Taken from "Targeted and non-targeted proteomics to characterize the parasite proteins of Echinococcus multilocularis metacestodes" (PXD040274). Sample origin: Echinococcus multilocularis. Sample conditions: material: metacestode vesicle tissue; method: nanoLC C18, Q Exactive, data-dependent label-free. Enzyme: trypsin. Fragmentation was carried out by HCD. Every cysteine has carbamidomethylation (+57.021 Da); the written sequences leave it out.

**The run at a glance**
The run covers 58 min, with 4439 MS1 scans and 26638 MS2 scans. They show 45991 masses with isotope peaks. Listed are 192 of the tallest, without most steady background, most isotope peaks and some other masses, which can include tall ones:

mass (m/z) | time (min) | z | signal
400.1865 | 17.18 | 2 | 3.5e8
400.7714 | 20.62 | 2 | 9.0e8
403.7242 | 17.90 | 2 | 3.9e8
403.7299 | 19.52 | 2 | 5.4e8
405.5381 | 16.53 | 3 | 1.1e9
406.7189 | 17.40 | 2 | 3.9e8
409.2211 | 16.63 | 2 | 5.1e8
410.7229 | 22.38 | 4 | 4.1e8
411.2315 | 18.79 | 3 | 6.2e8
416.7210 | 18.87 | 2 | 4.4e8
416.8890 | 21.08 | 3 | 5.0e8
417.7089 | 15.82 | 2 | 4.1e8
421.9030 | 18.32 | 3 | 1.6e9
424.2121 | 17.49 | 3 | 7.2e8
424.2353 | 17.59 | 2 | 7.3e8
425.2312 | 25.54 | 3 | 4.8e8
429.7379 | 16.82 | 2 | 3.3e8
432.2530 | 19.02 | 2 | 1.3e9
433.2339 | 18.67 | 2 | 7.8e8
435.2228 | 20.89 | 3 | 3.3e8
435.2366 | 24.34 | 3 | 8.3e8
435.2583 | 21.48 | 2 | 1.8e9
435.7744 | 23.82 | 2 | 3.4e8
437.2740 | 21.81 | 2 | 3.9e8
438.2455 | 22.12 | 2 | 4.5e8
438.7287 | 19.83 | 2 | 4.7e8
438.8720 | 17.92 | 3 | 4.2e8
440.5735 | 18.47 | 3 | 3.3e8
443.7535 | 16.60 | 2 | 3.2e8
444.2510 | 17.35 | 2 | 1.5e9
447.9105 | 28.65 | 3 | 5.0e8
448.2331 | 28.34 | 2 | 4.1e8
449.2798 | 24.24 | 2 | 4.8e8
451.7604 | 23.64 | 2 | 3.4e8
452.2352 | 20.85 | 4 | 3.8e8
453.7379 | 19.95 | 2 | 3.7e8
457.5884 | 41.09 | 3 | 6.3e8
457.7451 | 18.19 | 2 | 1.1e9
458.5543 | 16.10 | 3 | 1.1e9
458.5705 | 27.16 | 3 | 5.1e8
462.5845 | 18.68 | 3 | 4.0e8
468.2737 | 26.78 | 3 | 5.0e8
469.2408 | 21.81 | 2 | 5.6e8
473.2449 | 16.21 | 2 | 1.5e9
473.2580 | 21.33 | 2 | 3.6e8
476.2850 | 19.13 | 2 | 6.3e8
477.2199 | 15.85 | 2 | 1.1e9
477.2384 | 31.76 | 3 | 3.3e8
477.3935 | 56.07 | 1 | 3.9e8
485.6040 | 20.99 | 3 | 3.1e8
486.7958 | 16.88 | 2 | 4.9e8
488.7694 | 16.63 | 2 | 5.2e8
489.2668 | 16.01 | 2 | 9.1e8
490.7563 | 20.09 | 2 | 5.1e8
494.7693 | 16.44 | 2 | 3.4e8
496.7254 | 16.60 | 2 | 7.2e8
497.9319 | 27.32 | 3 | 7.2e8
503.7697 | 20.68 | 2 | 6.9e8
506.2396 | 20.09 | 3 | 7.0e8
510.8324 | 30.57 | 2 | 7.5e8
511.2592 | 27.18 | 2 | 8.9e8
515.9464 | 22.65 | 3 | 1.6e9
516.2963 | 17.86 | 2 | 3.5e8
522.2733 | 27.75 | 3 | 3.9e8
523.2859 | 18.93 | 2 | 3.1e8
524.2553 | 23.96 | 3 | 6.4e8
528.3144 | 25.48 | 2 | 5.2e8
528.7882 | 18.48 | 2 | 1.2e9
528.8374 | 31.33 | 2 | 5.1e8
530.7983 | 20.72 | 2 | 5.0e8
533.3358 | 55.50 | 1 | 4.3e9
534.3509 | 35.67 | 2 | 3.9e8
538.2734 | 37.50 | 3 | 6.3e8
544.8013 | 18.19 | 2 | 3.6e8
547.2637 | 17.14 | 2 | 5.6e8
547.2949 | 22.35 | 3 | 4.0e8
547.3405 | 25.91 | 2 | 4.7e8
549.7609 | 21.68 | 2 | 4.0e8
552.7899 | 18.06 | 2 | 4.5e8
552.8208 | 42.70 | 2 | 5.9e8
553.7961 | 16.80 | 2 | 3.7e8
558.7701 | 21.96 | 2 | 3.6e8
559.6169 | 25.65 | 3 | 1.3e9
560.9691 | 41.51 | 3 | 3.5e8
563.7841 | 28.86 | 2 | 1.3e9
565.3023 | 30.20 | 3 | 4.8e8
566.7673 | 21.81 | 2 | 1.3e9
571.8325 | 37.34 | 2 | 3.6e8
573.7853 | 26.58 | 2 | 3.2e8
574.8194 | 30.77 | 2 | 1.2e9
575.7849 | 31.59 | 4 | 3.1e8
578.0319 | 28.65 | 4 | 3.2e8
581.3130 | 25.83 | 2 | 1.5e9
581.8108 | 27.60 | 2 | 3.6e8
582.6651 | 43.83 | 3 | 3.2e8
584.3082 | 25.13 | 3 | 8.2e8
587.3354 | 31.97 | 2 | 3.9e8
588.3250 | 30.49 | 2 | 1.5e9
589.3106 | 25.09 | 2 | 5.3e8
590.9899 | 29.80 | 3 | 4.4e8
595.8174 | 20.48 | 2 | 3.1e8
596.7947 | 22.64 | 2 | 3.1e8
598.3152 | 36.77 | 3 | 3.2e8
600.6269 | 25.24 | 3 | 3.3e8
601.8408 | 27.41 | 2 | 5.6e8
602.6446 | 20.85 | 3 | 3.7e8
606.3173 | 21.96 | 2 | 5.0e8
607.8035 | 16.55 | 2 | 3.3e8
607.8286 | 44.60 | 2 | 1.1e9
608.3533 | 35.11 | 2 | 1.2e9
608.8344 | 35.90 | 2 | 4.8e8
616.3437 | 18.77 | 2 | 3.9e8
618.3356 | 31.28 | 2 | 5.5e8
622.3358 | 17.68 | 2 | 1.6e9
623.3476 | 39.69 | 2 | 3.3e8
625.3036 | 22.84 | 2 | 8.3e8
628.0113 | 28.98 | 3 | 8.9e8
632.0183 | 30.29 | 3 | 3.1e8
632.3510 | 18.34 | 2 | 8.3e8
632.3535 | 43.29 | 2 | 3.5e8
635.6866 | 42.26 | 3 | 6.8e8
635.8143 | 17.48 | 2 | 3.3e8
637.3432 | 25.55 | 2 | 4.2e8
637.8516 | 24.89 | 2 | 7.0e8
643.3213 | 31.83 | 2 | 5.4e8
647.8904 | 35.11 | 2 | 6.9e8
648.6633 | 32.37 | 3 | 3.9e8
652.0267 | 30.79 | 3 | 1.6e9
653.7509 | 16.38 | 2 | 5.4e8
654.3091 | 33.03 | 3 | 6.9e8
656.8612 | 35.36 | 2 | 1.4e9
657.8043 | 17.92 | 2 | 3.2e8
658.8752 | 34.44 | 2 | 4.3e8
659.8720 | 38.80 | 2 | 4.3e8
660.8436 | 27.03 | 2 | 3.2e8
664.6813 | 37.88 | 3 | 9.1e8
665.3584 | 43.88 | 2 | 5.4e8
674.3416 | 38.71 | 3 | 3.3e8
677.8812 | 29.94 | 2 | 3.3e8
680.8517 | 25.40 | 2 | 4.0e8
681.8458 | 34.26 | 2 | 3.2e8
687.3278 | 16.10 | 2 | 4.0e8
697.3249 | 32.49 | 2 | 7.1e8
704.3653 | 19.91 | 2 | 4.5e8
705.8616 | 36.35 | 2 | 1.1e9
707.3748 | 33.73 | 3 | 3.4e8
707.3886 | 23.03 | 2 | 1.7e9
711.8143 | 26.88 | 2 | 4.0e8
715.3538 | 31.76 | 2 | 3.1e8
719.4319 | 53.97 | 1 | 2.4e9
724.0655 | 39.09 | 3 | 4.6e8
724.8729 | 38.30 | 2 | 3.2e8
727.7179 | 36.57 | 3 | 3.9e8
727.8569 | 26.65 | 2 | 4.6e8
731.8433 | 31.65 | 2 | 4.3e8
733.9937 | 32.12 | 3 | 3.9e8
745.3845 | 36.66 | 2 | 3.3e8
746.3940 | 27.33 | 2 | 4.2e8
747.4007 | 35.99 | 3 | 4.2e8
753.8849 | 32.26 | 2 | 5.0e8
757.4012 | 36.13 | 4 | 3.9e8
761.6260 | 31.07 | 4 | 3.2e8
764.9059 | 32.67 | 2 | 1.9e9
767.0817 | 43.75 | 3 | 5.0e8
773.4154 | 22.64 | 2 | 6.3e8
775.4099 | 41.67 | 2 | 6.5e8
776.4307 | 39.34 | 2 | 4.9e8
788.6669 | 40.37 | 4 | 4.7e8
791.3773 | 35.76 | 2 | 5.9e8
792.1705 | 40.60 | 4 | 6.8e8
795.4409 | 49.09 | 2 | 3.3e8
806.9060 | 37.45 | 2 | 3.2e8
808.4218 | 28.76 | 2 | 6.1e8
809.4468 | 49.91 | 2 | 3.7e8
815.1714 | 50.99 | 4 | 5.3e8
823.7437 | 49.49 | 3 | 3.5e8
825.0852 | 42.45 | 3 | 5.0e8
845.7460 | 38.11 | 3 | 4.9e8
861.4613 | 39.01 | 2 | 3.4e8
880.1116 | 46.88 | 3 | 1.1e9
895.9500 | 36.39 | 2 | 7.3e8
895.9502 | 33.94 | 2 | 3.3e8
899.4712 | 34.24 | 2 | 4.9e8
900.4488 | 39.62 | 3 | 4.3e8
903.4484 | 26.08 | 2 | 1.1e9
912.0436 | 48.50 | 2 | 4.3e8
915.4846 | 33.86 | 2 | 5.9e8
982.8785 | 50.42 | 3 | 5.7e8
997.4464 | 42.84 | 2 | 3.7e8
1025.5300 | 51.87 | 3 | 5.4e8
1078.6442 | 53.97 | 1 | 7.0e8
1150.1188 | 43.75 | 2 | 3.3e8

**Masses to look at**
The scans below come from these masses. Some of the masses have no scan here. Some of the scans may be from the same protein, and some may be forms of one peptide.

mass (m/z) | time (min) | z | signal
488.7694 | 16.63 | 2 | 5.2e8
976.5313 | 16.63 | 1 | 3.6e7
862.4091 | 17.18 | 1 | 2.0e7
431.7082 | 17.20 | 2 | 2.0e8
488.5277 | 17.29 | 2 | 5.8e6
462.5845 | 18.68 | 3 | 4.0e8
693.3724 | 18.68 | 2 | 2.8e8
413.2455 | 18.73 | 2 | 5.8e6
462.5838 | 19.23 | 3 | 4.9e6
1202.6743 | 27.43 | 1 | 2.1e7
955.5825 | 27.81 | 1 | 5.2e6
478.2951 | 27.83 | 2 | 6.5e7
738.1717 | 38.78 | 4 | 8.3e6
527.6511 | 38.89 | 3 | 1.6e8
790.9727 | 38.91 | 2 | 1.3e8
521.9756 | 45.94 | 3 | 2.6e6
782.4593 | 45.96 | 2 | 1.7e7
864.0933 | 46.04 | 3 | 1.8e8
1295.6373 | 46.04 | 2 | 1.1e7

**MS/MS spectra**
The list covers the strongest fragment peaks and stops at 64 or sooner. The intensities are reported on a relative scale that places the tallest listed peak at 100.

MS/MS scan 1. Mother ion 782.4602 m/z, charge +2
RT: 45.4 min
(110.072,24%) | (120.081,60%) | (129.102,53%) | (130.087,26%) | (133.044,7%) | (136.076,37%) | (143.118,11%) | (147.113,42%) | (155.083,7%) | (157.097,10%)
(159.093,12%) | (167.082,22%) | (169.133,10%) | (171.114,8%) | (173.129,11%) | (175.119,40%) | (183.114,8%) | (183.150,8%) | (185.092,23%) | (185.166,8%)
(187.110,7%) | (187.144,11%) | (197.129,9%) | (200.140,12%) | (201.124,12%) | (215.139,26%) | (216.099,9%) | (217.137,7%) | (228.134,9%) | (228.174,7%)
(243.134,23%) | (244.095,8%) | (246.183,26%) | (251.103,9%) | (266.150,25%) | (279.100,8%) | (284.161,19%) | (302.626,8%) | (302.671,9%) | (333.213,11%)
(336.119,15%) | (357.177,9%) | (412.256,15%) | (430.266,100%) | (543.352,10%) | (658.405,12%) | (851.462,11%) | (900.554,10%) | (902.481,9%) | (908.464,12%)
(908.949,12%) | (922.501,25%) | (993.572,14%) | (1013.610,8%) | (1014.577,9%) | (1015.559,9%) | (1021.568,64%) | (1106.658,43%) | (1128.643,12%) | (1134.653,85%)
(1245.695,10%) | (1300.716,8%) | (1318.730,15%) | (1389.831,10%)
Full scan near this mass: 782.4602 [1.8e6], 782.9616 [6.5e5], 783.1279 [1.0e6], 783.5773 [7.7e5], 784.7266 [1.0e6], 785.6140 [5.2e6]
Candidate peptides:
1) [Gln->pyro-Glu]-QILDRLEAVIPSVK [0.99]
Peak annotations:
ion	m/z
y1	147.113
y2	246.183
y3	333.213
y4	430.266
y5	543.352
b7	851.462
b8	922.501
b9	1021.568
b10	1134.653
b12	1318.730
y1-18	129.102
y1-17	130.087
y4-18	412.256
b12-18	1300.716
a2	197.129
a9	993.572
a10	1106.658
int. PSV-18	266.150
int. PSV	284.161

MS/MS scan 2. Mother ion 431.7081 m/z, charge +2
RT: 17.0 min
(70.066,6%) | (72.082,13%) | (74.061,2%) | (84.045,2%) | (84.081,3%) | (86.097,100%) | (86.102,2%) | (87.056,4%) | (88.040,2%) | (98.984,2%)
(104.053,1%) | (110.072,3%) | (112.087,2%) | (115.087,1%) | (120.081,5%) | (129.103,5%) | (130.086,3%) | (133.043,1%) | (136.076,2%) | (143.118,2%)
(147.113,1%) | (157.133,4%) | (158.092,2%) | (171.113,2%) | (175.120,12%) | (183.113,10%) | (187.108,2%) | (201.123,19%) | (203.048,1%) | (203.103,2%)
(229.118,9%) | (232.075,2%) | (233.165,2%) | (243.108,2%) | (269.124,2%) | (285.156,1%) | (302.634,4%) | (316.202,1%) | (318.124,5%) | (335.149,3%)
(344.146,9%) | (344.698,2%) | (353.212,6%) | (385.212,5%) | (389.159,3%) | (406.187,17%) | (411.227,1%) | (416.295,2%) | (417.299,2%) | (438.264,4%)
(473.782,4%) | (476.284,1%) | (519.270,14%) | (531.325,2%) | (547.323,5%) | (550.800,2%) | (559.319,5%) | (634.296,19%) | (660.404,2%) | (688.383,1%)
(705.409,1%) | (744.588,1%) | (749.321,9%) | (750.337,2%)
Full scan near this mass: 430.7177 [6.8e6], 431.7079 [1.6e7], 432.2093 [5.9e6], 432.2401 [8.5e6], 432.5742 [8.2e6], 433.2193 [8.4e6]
Candidate peptides:
1) LDDIACR [0.99]
Peak annotations:
ion	m/z
y1	175.120
y2	335.149
y3	406.187
y4	519.270
y5	634.296
y6	749.321
b2	229.118
b3	344.146
y1-17	158.092
y2-17	318.124
y3-17	389.159
a2	201.123
int. AC	232.075
imm L/I	86.097
imm D	88.040
imm R-17	112.087
imm C(cam)	133.043

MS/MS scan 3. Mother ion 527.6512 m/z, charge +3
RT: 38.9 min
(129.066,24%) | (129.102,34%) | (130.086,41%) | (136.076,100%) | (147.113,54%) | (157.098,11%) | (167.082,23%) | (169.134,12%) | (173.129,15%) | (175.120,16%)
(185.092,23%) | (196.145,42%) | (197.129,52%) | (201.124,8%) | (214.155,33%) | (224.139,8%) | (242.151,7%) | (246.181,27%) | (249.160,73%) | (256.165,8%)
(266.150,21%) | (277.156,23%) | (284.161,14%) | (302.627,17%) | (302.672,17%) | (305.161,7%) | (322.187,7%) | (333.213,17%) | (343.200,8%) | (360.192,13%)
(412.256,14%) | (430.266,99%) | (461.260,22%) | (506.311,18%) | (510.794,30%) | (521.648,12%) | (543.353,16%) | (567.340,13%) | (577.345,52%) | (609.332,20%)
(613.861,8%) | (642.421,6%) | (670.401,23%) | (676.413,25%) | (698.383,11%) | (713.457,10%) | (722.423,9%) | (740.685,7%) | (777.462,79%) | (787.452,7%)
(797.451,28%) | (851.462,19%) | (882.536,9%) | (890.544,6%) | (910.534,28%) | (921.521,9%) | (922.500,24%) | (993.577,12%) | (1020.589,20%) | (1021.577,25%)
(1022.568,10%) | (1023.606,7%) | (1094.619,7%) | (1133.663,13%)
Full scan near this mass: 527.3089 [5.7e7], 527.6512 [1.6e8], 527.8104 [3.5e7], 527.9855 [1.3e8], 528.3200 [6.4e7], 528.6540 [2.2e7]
Compared with scan 1, the neutral mass is about 17.03 Da heavier. Recurring here: scan 1's y1, y2, y3, y4 and y5.
Candidate peptides:
1) QILDRLEAVIPSVK [0.99]
Peak annotations:
ion	m/z
y1	147.113
y2	246.181
y3	333.213
y4	430.266
y5	543.353
y6	642.421
y7	713.457
y11^2	613.861
y12^2	670.401
b2	242.151
y1-18	129.102
y1-17	130.086
y4-18	412.256
b2-18	224.139
b5-17	609.332
b6-17	722.423
b7-17	851.462
b8-18	921.521
b8-17	922.500
b8-18^2	461.260
b9-18	1020.589
b9-17	1021.577
b9-18^2	510.794
b10-18	1133.663
b10-18^2	567.340
a2	214.155
precursor-18^3	521.648
int. PSV-18	266.150
int. PSV	284.161

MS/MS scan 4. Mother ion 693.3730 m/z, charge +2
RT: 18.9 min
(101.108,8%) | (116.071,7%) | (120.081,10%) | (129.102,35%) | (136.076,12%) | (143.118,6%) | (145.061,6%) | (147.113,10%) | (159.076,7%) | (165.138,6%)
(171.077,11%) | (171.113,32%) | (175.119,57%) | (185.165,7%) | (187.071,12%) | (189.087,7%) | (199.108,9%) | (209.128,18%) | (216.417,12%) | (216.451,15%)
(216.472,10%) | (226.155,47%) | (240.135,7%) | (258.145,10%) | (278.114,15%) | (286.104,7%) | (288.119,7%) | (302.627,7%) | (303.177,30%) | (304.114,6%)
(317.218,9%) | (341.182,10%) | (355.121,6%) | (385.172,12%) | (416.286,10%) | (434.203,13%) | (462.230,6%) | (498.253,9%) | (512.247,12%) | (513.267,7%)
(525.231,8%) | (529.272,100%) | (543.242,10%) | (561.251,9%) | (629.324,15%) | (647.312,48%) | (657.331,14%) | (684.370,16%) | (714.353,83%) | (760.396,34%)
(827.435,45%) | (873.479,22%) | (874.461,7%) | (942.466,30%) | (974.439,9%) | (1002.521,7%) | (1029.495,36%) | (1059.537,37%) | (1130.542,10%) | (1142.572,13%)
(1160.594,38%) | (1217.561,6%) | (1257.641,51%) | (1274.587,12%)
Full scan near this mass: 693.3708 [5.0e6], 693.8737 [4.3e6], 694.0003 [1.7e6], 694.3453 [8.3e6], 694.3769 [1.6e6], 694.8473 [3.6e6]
Candidate peptides:
1) KPTGELLGQTADR [0.99]
Peak annotations:
ion	m/z
y1	175.119
y4	462.230
y6	647.312
y7	760.396
y8	873.479
y9	1002.521
y10	1059.537
y11	1160.594
y12	1257.641
y12^2	629.324
b2	226.155
b5	513.267
y11-18	1142.572
b2-17	209.128
a1	101.108
precursor-18^2	684.370
int. TGE	288.119
int. PTGE	385.172
int. PTGEL	498.253
Probable second peptide in the scan: LGSTSDLGQPEQR, charge 2, m/z 694.34; its peaks: b2 171.113, b3 258.145, y2 303.177, y4 529.272, b6 561.251, y5 657.331, y6 714.353, y7 827.435, y8 942.466, y9 1029.495, y10 1130.542

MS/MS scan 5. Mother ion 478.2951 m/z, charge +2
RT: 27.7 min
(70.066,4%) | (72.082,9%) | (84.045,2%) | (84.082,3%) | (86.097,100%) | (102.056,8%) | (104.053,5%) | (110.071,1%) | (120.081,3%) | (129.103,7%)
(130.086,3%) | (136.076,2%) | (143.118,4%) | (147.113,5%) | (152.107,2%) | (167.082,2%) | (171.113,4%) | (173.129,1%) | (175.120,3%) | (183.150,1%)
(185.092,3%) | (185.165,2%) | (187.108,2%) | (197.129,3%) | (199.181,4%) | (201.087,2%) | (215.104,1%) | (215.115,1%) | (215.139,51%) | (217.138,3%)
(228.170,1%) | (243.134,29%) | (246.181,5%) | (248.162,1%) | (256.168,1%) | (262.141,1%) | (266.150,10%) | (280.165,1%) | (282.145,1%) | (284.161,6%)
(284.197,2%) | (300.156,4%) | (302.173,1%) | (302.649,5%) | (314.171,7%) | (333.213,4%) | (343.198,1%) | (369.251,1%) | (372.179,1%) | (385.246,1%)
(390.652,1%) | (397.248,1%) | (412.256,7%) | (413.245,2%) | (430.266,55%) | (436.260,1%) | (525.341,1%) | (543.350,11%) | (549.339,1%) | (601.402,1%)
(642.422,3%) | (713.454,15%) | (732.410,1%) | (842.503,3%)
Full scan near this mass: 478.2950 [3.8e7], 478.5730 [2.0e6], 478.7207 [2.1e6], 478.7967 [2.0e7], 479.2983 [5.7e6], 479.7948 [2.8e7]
Relative to scan 3, this peptide measures about 625.36 Da lighter. Recurring here: scan 3's y1, y2, y3, y4, y5, y6 and y7.
Candidate peptides:
1) LEAVIPSVK [0.99]
Peak annotations:
ion	m/z
y1	147.113
y2	246.181
y3	333.213
y4	430.266
y5	543.350
y6	642.422
y7	713.454
y8	842.503
b2	243.134
b3	314.171
y1-18	129.103
y1-17	130.086
y2-18	228.170
y4-18	412.256
y5-18	525.341
a2	215.139
int. AV-28	143.118
int. PS-18	167.082
int. AV	171.113
int. PS	185.092
int. SV	187.108
int. EA	201.087
int. PSV-18	266.150
int. EAV-18	282.145
int. PSV	284.161
int. AVI	284.197
int. EAV	300.156
imm P	70.066
imm V	72.082
imm E-18	84.045
imm K-17	84.082
imm L/I	86.097
imm E	102.056

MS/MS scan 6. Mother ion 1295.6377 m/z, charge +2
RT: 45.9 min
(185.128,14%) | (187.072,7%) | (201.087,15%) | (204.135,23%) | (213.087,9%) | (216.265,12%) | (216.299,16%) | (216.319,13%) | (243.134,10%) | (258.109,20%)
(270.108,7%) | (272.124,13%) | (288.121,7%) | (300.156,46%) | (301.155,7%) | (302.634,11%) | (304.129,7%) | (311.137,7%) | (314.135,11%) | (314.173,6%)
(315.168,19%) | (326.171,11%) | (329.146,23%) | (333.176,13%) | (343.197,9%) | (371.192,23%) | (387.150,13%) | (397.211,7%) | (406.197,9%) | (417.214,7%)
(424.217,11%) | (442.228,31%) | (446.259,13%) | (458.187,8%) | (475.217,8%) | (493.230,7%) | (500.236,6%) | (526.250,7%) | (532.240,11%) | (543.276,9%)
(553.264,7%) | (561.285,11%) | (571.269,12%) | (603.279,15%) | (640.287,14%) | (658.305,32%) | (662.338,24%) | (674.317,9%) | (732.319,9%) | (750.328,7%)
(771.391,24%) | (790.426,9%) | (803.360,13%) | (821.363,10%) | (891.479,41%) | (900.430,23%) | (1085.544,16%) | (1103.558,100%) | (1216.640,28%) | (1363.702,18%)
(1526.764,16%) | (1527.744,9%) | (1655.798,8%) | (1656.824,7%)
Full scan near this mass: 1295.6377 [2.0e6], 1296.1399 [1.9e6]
Candidate peptides:
1) ALDAAESYLEYFLPDTKTDIEGK isolated at M+1 [0.99]
Peak annotations:
ion	m/z
y2	204.135
y3	333.176
y4	446.259
y5	561.285
y6	662.338
y7	790.426
y8	891.479
y10	1103.558
y11	1216.640
y12	1363.702
y13	1526.764
y14	1655.798
b2	185.128
b3	300.156
b4	371.192
b5	442.228
b6	571.269
b7	658.305
b8	821.363
y3-18	315.168
y5-18	543.276
y10-18	1085.544
b5-18	424.217
b6-18	553.264
b7-18	640.287
b8-18	803.360
a4	343.197
int. DA	187.072
int. AE	201.087
int. PD	213.087
int. LE	243.134
int. DAA	258.109
int. AES-18	270.108
int. AAE	272.124
int. AES	288.121
int. YF	311.137
int. PDT	314.135
int. LPD	326.171
int. DAAE	387.150
int. YLE	406.197
int. ESYL	493.230

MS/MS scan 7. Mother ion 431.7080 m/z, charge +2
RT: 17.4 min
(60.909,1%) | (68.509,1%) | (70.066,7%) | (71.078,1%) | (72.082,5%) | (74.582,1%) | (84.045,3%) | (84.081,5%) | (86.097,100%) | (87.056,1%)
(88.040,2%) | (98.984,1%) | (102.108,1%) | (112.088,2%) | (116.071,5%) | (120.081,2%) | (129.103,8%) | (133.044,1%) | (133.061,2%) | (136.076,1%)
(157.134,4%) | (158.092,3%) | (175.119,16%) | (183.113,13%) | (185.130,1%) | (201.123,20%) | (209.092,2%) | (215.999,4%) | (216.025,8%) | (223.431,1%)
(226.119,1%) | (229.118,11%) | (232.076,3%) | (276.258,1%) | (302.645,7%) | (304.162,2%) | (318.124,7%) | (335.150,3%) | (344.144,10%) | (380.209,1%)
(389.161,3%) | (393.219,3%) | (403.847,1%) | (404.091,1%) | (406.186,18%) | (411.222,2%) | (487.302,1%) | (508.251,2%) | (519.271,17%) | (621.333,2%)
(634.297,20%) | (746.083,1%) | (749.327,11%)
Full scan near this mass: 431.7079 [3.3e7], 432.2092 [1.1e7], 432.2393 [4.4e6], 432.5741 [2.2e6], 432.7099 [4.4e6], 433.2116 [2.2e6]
The same precursor as scan 2 and at about the same time. Shared peaks include that scan's b2, b3, y1, y2, y3, y4, y5 and y6.
Candidate peptides:
1) LDDIACR [0.99]
Peak annotations:
ion	m/z
y1	175.119
y2	335.150
y3	406.186
y4	519.271
y5	634.297
y6	749.327
b2	229.118
b3	344.144
y1-17	158.092
y2-17	318.124
y3-17	389.161
a2	201.123
int. AC	232.076
imm L/I	86.097
imm D	88.040
imm R-17	112.088
imm C(cam)	133.044

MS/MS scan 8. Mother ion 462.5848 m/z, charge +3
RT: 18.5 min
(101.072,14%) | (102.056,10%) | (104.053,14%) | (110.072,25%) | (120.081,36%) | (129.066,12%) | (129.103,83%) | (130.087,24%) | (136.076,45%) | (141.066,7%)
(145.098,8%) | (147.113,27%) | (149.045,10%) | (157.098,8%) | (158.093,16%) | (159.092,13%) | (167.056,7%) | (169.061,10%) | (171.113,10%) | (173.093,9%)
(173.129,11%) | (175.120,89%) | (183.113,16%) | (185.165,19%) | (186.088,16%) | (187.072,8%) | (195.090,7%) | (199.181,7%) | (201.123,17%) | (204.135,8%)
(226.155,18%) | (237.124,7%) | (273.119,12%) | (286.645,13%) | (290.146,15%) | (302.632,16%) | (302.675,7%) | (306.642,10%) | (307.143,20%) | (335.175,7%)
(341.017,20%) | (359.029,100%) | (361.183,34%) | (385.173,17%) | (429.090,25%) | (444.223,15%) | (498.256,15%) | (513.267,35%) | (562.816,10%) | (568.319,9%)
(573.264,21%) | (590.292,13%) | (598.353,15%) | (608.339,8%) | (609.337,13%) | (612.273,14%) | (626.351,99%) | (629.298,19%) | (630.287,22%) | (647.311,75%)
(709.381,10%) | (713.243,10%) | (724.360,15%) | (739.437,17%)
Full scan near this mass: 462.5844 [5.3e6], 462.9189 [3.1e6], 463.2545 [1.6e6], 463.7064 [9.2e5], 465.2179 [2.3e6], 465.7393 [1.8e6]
The same neutral mass as scan 4, in a different charge state and at about the same time. Shared peaks include that scan's b2, b5, y1 and y6.
Candidate peptides:
1) KPTGELLGQTADR [0.99]
Peak annotations:
ion	m/z
y1	175.120
y2	290.146
y3	361.183
y5	590.292
y6	647.311
b2	226.155
b5	513.267
b6	626.351
b7	739.437
y1-17	158.093
y2-17	273.119
y4-18	444.223
y5-17	573.264
y5-18^2	286.645
y6-18	629.298
y6-17	630.287
b6-18	608.339
a6	598.353
int. PTGE	385.173
int. PTGEL	498.256
imm Q	101.072
imm E	102.056

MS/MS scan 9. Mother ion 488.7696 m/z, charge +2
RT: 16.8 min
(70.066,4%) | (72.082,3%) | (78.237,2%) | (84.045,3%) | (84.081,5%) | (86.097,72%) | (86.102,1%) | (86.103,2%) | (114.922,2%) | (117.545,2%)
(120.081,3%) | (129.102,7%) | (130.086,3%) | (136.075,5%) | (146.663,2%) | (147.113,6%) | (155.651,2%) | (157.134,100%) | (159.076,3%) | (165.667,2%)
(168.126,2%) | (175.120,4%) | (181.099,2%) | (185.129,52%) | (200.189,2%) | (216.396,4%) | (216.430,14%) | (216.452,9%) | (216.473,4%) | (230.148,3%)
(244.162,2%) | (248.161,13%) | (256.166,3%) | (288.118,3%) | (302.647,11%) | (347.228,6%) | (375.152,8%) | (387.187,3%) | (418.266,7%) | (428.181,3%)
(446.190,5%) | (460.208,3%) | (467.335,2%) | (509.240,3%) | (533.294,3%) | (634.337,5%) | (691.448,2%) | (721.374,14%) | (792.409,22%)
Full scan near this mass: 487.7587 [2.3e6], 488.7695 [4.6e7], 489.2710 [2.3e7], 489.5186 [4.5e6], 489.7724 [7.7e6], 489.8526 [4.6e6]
Candidate peptides:
1) ALASTDAVTK [0.99]
Peak annotations:
ion	m/z
y1	147.113
y2	248.161
y3	347.228
y4	418.266
y5	533.294
y6	634.337
y7	721.374
y8	792.409
b2	185.129
b3	256.166
y1-18	129.102
y1-17	130.086
y2-18	230.148
a2	157.134
int. AS	159.076
int. TDA	288.118
int. ASTD	375.152
int. TDAV	387.187
imm V	72.082
imm K-17	84.081
imm L/I	86.097

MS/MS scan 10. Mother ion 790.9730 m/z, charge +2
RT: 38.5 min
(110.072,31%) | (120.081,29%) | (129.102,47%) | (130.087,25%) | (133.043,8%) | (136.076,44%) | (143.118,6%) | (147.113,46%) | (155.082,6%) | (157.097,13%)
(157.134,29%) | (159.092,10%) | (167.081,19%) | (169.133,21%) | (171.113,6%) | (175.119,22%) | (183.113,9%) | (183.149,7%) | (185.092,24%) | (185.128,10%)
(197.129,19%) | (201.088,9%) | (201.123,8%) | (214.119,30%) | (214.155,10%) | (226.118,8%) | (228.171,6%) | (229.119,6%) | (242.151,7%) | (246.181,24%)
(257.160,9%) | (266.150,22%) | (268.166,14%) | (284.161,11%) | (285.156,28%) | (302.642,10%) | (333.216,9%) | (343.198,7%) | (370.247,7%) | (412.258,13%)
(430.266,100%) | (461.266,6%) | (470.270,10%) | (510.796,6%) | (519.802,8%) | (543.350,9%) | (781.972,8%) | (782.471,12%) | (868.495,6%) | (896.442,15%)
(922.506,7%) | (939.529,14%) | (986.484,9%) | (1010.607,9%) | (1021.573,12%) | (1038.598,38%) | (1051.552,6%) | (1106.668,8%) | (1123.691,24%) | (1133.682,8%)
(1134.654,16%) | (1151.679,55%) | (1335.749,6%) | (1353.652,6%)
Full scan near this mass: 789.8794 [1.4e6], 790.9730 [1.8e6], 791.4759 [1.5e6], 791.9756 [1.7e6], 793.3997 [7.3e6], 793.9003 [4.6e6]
The same neutral mass as scan 3, at another charge and at about the same time. Recurring here: scan 3's b2, y1, y2, y3, y4 and y5.
Candidate peptides:
1) QILDRLEAVIPSVK [0.99]
Peak annotations:
ion	m/z
y1	147.113
y2	246.181
y3	333.216
y4	430.266
y5	543.350
b2	242.151
b7	868.495
b8	939.529
b9	1038.598
b9^2	519.802
b10	1151.679
b12	1335.749
y1-18	129.102
y1-17	130.087
y2-18	228.171
y4-18	412.258
b8-17	922.506
b8-18^2	461.266
b9-17	1021.573
b9-18^2	510.796
b10-18	1133.682
b10-17	1134.654
a2	214.155
a9	1010.607
a10	1123.691
precursor-18^2	781.972
precursor-17^2	782.471
int. AV-28	143.118
int. PS-28	157.097
int. PS-18	167.081
int. AV	171.113
int. PS	185.092
int. EA	201.088
int. LD-28	201.123
int. LD	229.119
int. PSV-18	266.150
int. PSV	284.161
int. RLEA	470.270

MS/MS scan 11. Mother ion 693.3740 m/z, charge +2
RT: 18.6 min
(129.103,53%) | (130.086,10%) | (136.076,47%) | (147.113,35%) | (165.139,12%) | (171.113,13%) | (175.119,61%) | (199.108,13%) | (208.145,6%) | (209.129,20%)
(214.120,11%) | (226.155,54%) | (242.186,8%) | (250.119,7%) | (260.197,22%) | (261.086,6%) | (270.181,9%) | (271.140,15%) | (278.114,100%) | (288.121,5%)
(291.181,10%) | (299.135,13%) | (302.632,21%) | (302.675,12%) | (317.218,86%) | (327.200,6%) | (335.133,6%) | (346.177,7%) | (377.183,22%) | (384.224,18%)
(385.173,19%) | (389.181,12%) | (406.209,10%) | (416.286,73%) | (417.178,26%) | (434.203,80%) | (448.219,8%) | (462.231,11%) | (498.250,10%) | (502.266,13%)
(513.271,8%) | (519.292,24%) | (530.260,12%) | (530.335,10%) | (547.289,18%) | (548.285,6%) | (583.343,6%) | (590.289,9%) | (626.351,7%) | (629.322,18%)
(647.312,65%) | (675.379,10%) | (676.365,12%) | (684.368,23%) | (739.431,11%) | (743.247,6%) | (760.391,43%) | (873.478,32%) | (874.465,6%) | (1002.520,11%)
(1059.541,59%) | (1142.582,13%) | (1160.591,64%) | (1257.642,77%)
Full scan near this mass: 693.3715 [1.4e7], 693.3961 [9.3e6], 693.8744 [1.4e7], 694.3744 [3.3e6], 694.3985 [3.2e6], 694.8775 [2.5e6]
Same neutral mass as scan 8, at another charge and at about the same time. Recurring here: that scan's b2, b5, b6, b7, y1, y5 and y6.
Candidate peptides:
1) KPTGELLGQTADR [0.99]
Peak annotations:
ion	m/z
y1	175.119
y4	462.231
y5	590.289
y6	647.312
y7	760.391
y8	873.478
y9	1002.520
y10	1059.541
y11	1160.591
y12	1257.642
y12^2	629.322
b2	226.155
b3	327.200
b4	384.224
b5	513.271
b6	626.351
b7	739.431
y11-18	1142.582
b2-18	208.145
b2-17	209.129
precursor-18^2	684.368
int. LG	171.113
int. PT	199.108
int. TGE	288.121
int. PTGE	385.173

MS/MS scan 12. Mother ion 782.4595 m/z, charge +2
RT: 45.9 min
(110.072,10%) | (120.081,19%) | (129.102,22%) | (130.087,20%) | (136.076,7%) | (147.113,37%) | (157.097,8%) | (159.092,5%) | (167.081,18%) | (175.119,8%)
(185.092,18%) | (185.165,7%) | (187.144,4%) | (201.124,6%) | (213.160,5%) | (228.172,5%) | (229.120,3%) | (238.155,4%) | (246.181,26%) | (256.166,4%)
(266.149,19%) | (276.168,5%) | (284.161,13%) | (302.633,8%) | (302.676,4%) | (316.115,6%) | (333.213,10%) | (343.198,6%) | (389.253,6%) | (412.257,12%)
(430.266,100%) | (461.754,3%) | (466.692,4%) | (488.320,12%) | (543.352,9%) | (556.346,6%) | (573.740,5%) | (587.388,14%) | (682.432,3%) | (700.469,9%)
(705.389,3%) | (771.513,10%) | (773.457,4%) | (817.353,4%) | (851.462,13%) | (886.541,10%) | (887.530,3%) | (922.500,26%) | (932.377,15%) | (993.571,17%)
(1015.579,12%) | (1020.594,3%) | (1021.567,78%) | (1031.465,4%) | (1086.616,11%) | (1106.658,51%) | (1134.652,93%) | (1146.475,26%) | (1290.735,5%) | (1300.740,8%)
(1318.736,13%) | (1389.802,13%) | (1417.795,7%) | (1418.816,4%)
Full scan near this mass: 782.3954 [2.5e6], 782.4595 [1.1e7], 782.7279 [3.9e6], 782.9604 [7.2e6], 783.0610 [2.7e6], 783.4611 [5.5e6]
Same precursor as scan 1 and at about the same time. Recurring here: scan 1's b9, b10, b12, y1, y2, y3, y4 and y5.
Candidate peptides:
1) [Gln->pyro-Glu]-QILDRLEAVIPSVK [0.99]
Peak annotations:
ion	m/z
y1	147.113
y2	246.181
y3	333.213
y4	430.266
y5	543.352
y10^2	556.346
b7	851.462
b8	922.500
b8^2	461.754
b9	1021.567
b10	1134.652
b12	1318.736
b13	1417.795
y1-18	129.102
y1-17	130.087
y2-18	228.172
y4-18	412.257
b6-17	705.389
a9	993.571
a10	1106.658
a12	1290.735
a13	1389.802
precursor-18^2	773.457
int. PS-28	157.097
int. PS-18	167.081
int. PS	185.092
int. VI-28	185.165
int. LD-28	201.124
int. VI	213.160
int. LD	229.120
int. PSV-18	266.149
int. PSV	284.161

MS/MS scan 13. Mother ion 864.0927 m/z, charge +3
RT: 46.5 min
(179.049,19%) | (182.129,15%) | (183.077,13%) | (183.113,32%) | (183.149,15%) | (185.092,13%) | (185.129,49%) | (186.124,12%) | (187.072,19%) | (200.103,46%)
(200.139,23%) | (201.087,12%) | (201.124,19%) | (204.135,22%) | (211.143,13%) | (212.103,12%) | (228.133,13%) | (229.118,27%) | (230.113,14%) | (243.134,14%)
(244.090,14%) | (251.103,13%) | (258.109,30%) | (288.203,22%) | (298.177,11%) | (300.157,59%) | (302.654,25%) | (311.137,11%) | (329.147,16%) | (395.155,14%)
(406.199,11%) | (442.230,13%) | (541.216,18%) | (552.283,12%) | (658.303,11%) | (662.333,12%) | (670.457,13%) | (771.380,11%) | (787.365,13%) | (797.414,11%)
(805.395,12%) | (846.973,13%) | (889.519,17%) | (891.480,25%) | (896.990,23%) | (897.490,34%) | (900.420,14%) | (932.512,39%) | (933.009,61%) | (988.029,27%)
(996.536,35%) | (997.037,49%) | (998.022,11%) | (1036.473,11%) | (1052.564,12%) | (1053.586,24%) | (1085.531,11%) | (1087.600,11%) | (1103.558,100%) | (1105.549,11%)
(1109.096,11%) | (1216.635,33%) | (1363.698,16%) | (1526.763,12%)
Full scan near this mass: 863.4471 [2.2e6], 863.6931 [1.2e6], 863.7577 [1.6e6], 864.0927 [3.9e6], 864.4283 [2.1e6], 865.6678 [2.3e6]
Candidate peptides:
1) ALDAAESYLEYFLPDTKTDIEGK isolated at M+1 [0.99]
Peak annotations:
ion	m/z
y2	204.135
y6	662.333
y8	891.480
y10	1103.558
y10^2	552.283
y11	1216.635
y12	1363.698
y13	1526.763
b2	185.129
b3	300.157
b5	442.230
b7	658.303
y2-18	186.124
int. DAA	258.109
int. YLE	406.199

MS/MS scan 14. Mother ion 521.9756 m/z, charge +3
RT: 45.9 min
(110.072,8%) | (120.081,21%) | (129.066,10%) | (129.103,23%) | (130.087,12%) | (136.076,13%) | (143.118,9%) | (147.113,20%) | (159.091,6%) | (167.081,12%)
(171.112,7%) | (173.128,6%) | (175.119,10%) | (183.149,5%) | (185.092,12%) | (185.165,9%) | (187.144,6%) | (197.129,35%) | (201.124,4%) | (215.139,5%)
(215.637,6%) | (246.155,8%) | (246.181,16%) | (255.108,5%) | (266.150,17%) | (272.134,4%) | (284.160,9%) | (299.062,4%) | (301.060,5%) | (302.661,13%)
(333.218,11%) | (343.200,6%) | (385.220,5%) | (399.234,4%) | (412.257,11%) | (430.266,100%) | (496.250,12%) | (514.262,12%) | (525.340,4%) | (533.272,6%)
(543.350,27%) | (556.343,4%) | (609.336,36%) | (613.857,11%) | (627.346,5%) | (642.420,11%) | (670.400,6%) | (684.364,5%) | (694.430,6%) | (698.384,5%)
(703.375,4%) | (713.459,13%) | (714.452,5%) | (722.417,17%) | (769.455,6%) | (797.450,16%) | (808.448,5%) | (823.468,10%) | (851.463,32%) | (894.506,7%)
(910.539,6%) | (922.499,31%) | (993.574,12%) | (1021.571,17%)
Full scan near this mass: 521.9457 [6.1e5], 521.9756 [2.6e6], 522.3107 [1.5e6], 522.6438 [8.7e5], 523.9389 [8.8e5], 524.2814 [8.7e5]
The same neutral mass as scan 12, in a different charge state and at about the same time. The peaks in common include scan 12's b8, b9, y1, y2, y3, y4, y5 and y10^2.
Candidate peptides:
1) [Gln->pyro-Glu]-QILDRLEAVIPSVK [0.99]
Peak annotations:
ion	m/z
y1	147.113
y2	246.181
y3	333.218
y4	430.266
y4^2	215.637
y5	543.350
y6	642.420
y7	713.459
y10^2	556.343
y11^2	613.857
y12^2	670.400
b5	609.336
b6	722.417
b7	851.463
b8	922.499
b9	1021.571
y1-18	129.103
y1-17	130.087
y4-18	412.257
y5-18	525.340
a2	197.129
a6	694.430
a7	823.468
a8	894.506
a9	993.574
int. AV-28	143.118
int. PS-18	167.081
int. AV	171.112
int. PS	185.092
int. PSV-18	266.150
int. DR	272.134
int. PSV	284.160
int. LDR	385.220
int. RLE	399.234
int. DRLE	514.262

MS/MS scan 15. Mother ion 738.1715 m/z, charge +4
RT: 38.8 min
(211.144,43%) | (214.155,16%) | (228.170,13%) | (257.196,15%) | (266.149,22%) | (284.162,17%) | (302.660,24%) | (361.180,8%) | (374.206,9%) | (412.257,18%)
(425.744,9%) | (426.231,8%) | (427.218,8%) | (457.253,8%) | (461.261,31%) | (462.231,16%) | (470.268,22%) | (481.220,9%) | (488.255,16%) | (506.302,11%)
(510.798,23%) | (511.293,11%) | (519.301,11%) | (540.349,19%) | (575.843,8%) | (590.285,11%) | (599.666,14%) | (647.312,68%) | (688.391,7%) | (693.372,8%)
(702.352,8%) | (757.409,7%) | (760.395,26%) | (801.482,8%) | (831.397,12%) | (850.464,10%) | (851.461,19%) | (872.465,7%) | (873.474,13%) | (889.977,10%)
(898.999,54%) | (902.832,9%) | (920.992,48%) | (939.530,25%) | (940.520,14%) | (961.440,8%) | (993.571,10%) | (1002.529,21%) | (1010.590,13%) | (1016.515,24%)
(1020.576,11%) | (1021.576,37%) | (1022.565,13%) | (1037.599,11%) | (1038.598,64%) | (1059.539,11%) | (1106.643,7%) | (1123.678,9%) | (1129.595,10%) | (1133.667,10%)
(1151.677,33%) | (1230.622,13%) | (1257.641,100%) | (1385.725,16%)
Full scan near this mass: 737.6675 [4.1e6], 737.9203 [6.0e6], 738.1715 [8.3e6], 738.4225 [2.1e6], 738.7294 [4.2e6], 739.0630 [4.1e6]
Candidate peptides:
1) QILDRLEAVIPSVKKPTGELLGQTADR isolated at M+2 [0.99]
Peak annotations:
ion	m/z
y3	361.180
y4	462.231
y5	590.285
y6	647.312
y7	760.395
y8	873.474
y9	1002.529
y10	1059.539
y12	1257.641
y13	1385.725
y13^2	693.372
y14^2	757.409
y16^2	850.464
y17^2	898.999
y17^3	599.666
y25^3	902.832
y26^3	940.520
b4	470.268
b8	939.530
b9	1038.598
b10	1151.677
y17-18^2	889.977
b7-17	851.461
b7-18^2	425.744
b7-17^2	426.231
b8-18^2	461.261
b9-18	1020.576
b9-17	1021.576
b9-18^2	510.798
b9-17^2	511.293
b10-18	1133.667
a2	214.155
a10	1123.678
int. IP	211.144
int. VK	228.170
int. KK	257.196
int. PSV-18	266.149
int. PSV	284.162
int. PSVK	412.257
int. PSVKK	540.349

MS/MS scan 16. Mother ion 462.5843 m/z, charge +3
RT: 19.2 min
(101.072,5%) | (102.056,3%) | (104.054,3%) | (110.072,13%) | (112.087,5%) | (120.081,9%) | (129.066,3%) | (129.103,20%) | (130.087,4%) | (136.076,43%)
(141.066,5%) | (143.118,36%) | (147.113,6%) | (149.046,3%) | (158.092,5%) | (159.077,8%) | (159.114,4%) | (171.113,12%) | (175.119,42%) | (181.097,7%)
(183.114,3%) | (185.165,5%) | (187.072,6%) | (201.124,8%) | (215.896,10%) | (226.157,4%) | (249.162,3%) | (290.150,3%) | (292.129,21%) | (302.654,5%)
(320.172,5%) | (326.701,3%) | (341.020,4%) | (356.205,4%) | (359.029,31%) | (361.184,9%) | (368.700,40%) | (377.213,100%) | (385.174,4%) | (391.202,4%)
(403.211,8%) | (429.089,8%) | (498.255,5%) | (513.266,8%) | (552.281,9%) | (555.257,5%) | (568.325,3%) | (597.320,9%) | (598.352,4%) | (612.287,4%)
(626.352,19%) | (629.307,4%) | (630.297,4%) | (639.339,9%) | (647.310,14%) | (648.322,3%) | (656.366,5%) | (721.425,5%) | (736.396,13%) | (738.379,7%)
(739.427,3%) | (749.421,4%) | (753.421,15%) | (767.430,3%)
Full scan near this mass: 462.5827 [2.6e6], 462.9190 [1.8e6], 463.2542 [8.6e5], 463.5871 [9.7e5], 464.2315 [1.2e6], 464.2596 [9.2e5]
The same neutral mass as scan 4, at another charge and at about the same time. Shared peaks include that scan's b2, b5, y1 and y6.
Candidate peptides:
1) KPTGELLGQTADR [0.99]
Peak annotations:
ion	m/z
y1	175.119
y2	290.150
y3	361.184
y3^2	181.097
y6	647.310
b2	226.157
b5	513.266
b6	626.352
b7	739.427
y1-17	158.092
y6-18	629.307
y6-17	630.297
b7-18	721.425
b12-18^2	597.320
imm Q	101.072
imm E	102.056
imm R-17	112.087

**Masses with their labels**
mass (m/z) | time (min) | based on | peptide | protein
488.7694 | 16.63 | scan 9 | ALASTDAVTK | Sj ts4 protein (A0A068XWY5)
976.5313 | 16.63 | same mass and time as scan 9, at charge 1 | ALASTDAVTK | Sj ts4 protein (A0A068XWY5)
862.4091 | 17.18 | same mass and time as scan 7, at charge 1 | LDDIACR | Sj ts4 protein (A0A068XWY5)
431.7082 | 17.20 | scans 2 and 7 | LDDIACR | Sj ts4 protein (A0A068XWY5)
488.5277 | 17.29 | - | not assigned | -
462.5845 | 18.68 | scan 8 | KPTGELLGQTADR | Sj ts4 protein (A0A068XWY5)
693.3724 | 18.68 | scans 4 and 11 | KPTGELLGQTADR | Sj ts4 protein (A0A068XWY5)
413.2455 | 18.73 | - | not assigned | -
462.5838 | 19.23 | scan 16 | KPTGELLGQTADR | Sj ts4 protein (A0A068XWY5)
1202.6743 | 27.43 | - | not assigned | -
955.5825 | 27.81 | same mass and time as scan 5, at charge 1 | LEAVIPSVK | Sj ts4 protein (A0A068XWY5)
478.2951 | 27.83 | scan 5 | LEAVIPSVK | Sj ts4 protein (A0A068XWY5)
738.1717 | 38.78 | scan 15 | QILDRLEAVIPSVKKPTGELLGQTADR isolated at M+2 | Sj ts4 protein (A0A068XWY5)
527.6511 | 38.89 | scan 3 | QILDRLEAVIPSVK | Sj ts4 protein (A0A068XWY5)
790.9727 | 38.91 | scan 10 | QILDRLEAVIPSVK | Sj ts4 protein (A0A068XWY5)
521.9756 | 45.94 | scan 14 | [Gln->pyro-Glu]-QILDRLEAVIPSVK | Sj ts4 protein (A0A068XWY5)
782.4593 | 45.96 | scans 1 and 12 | [Gln->pyro-Glu]-QILDRLEAVIPSVK | Sj ts4 protein (A0A068XWY5)
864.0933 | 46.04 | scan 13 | ALDAAESYLEYFLPDTKTDIEGK isolated at M+1 | Sj ts4 protein (A0A068XWY5)
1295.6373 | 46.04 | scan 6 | ALDAAESYLEYFLPDTKTDIEGK isolated at M+1 | Sj ts4 protein (A0A068XWY5)

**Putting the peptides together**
- Scans 1, 2, 3, 4, 5, 6, 7, 8, 9, 10, 11, 12, 13, 14, 15 and 16: 7 peptides of Sj ts4 protein (EmuJ_000393000, A0A068XWY5). These scans cover residues 74-140 of its 316 residues.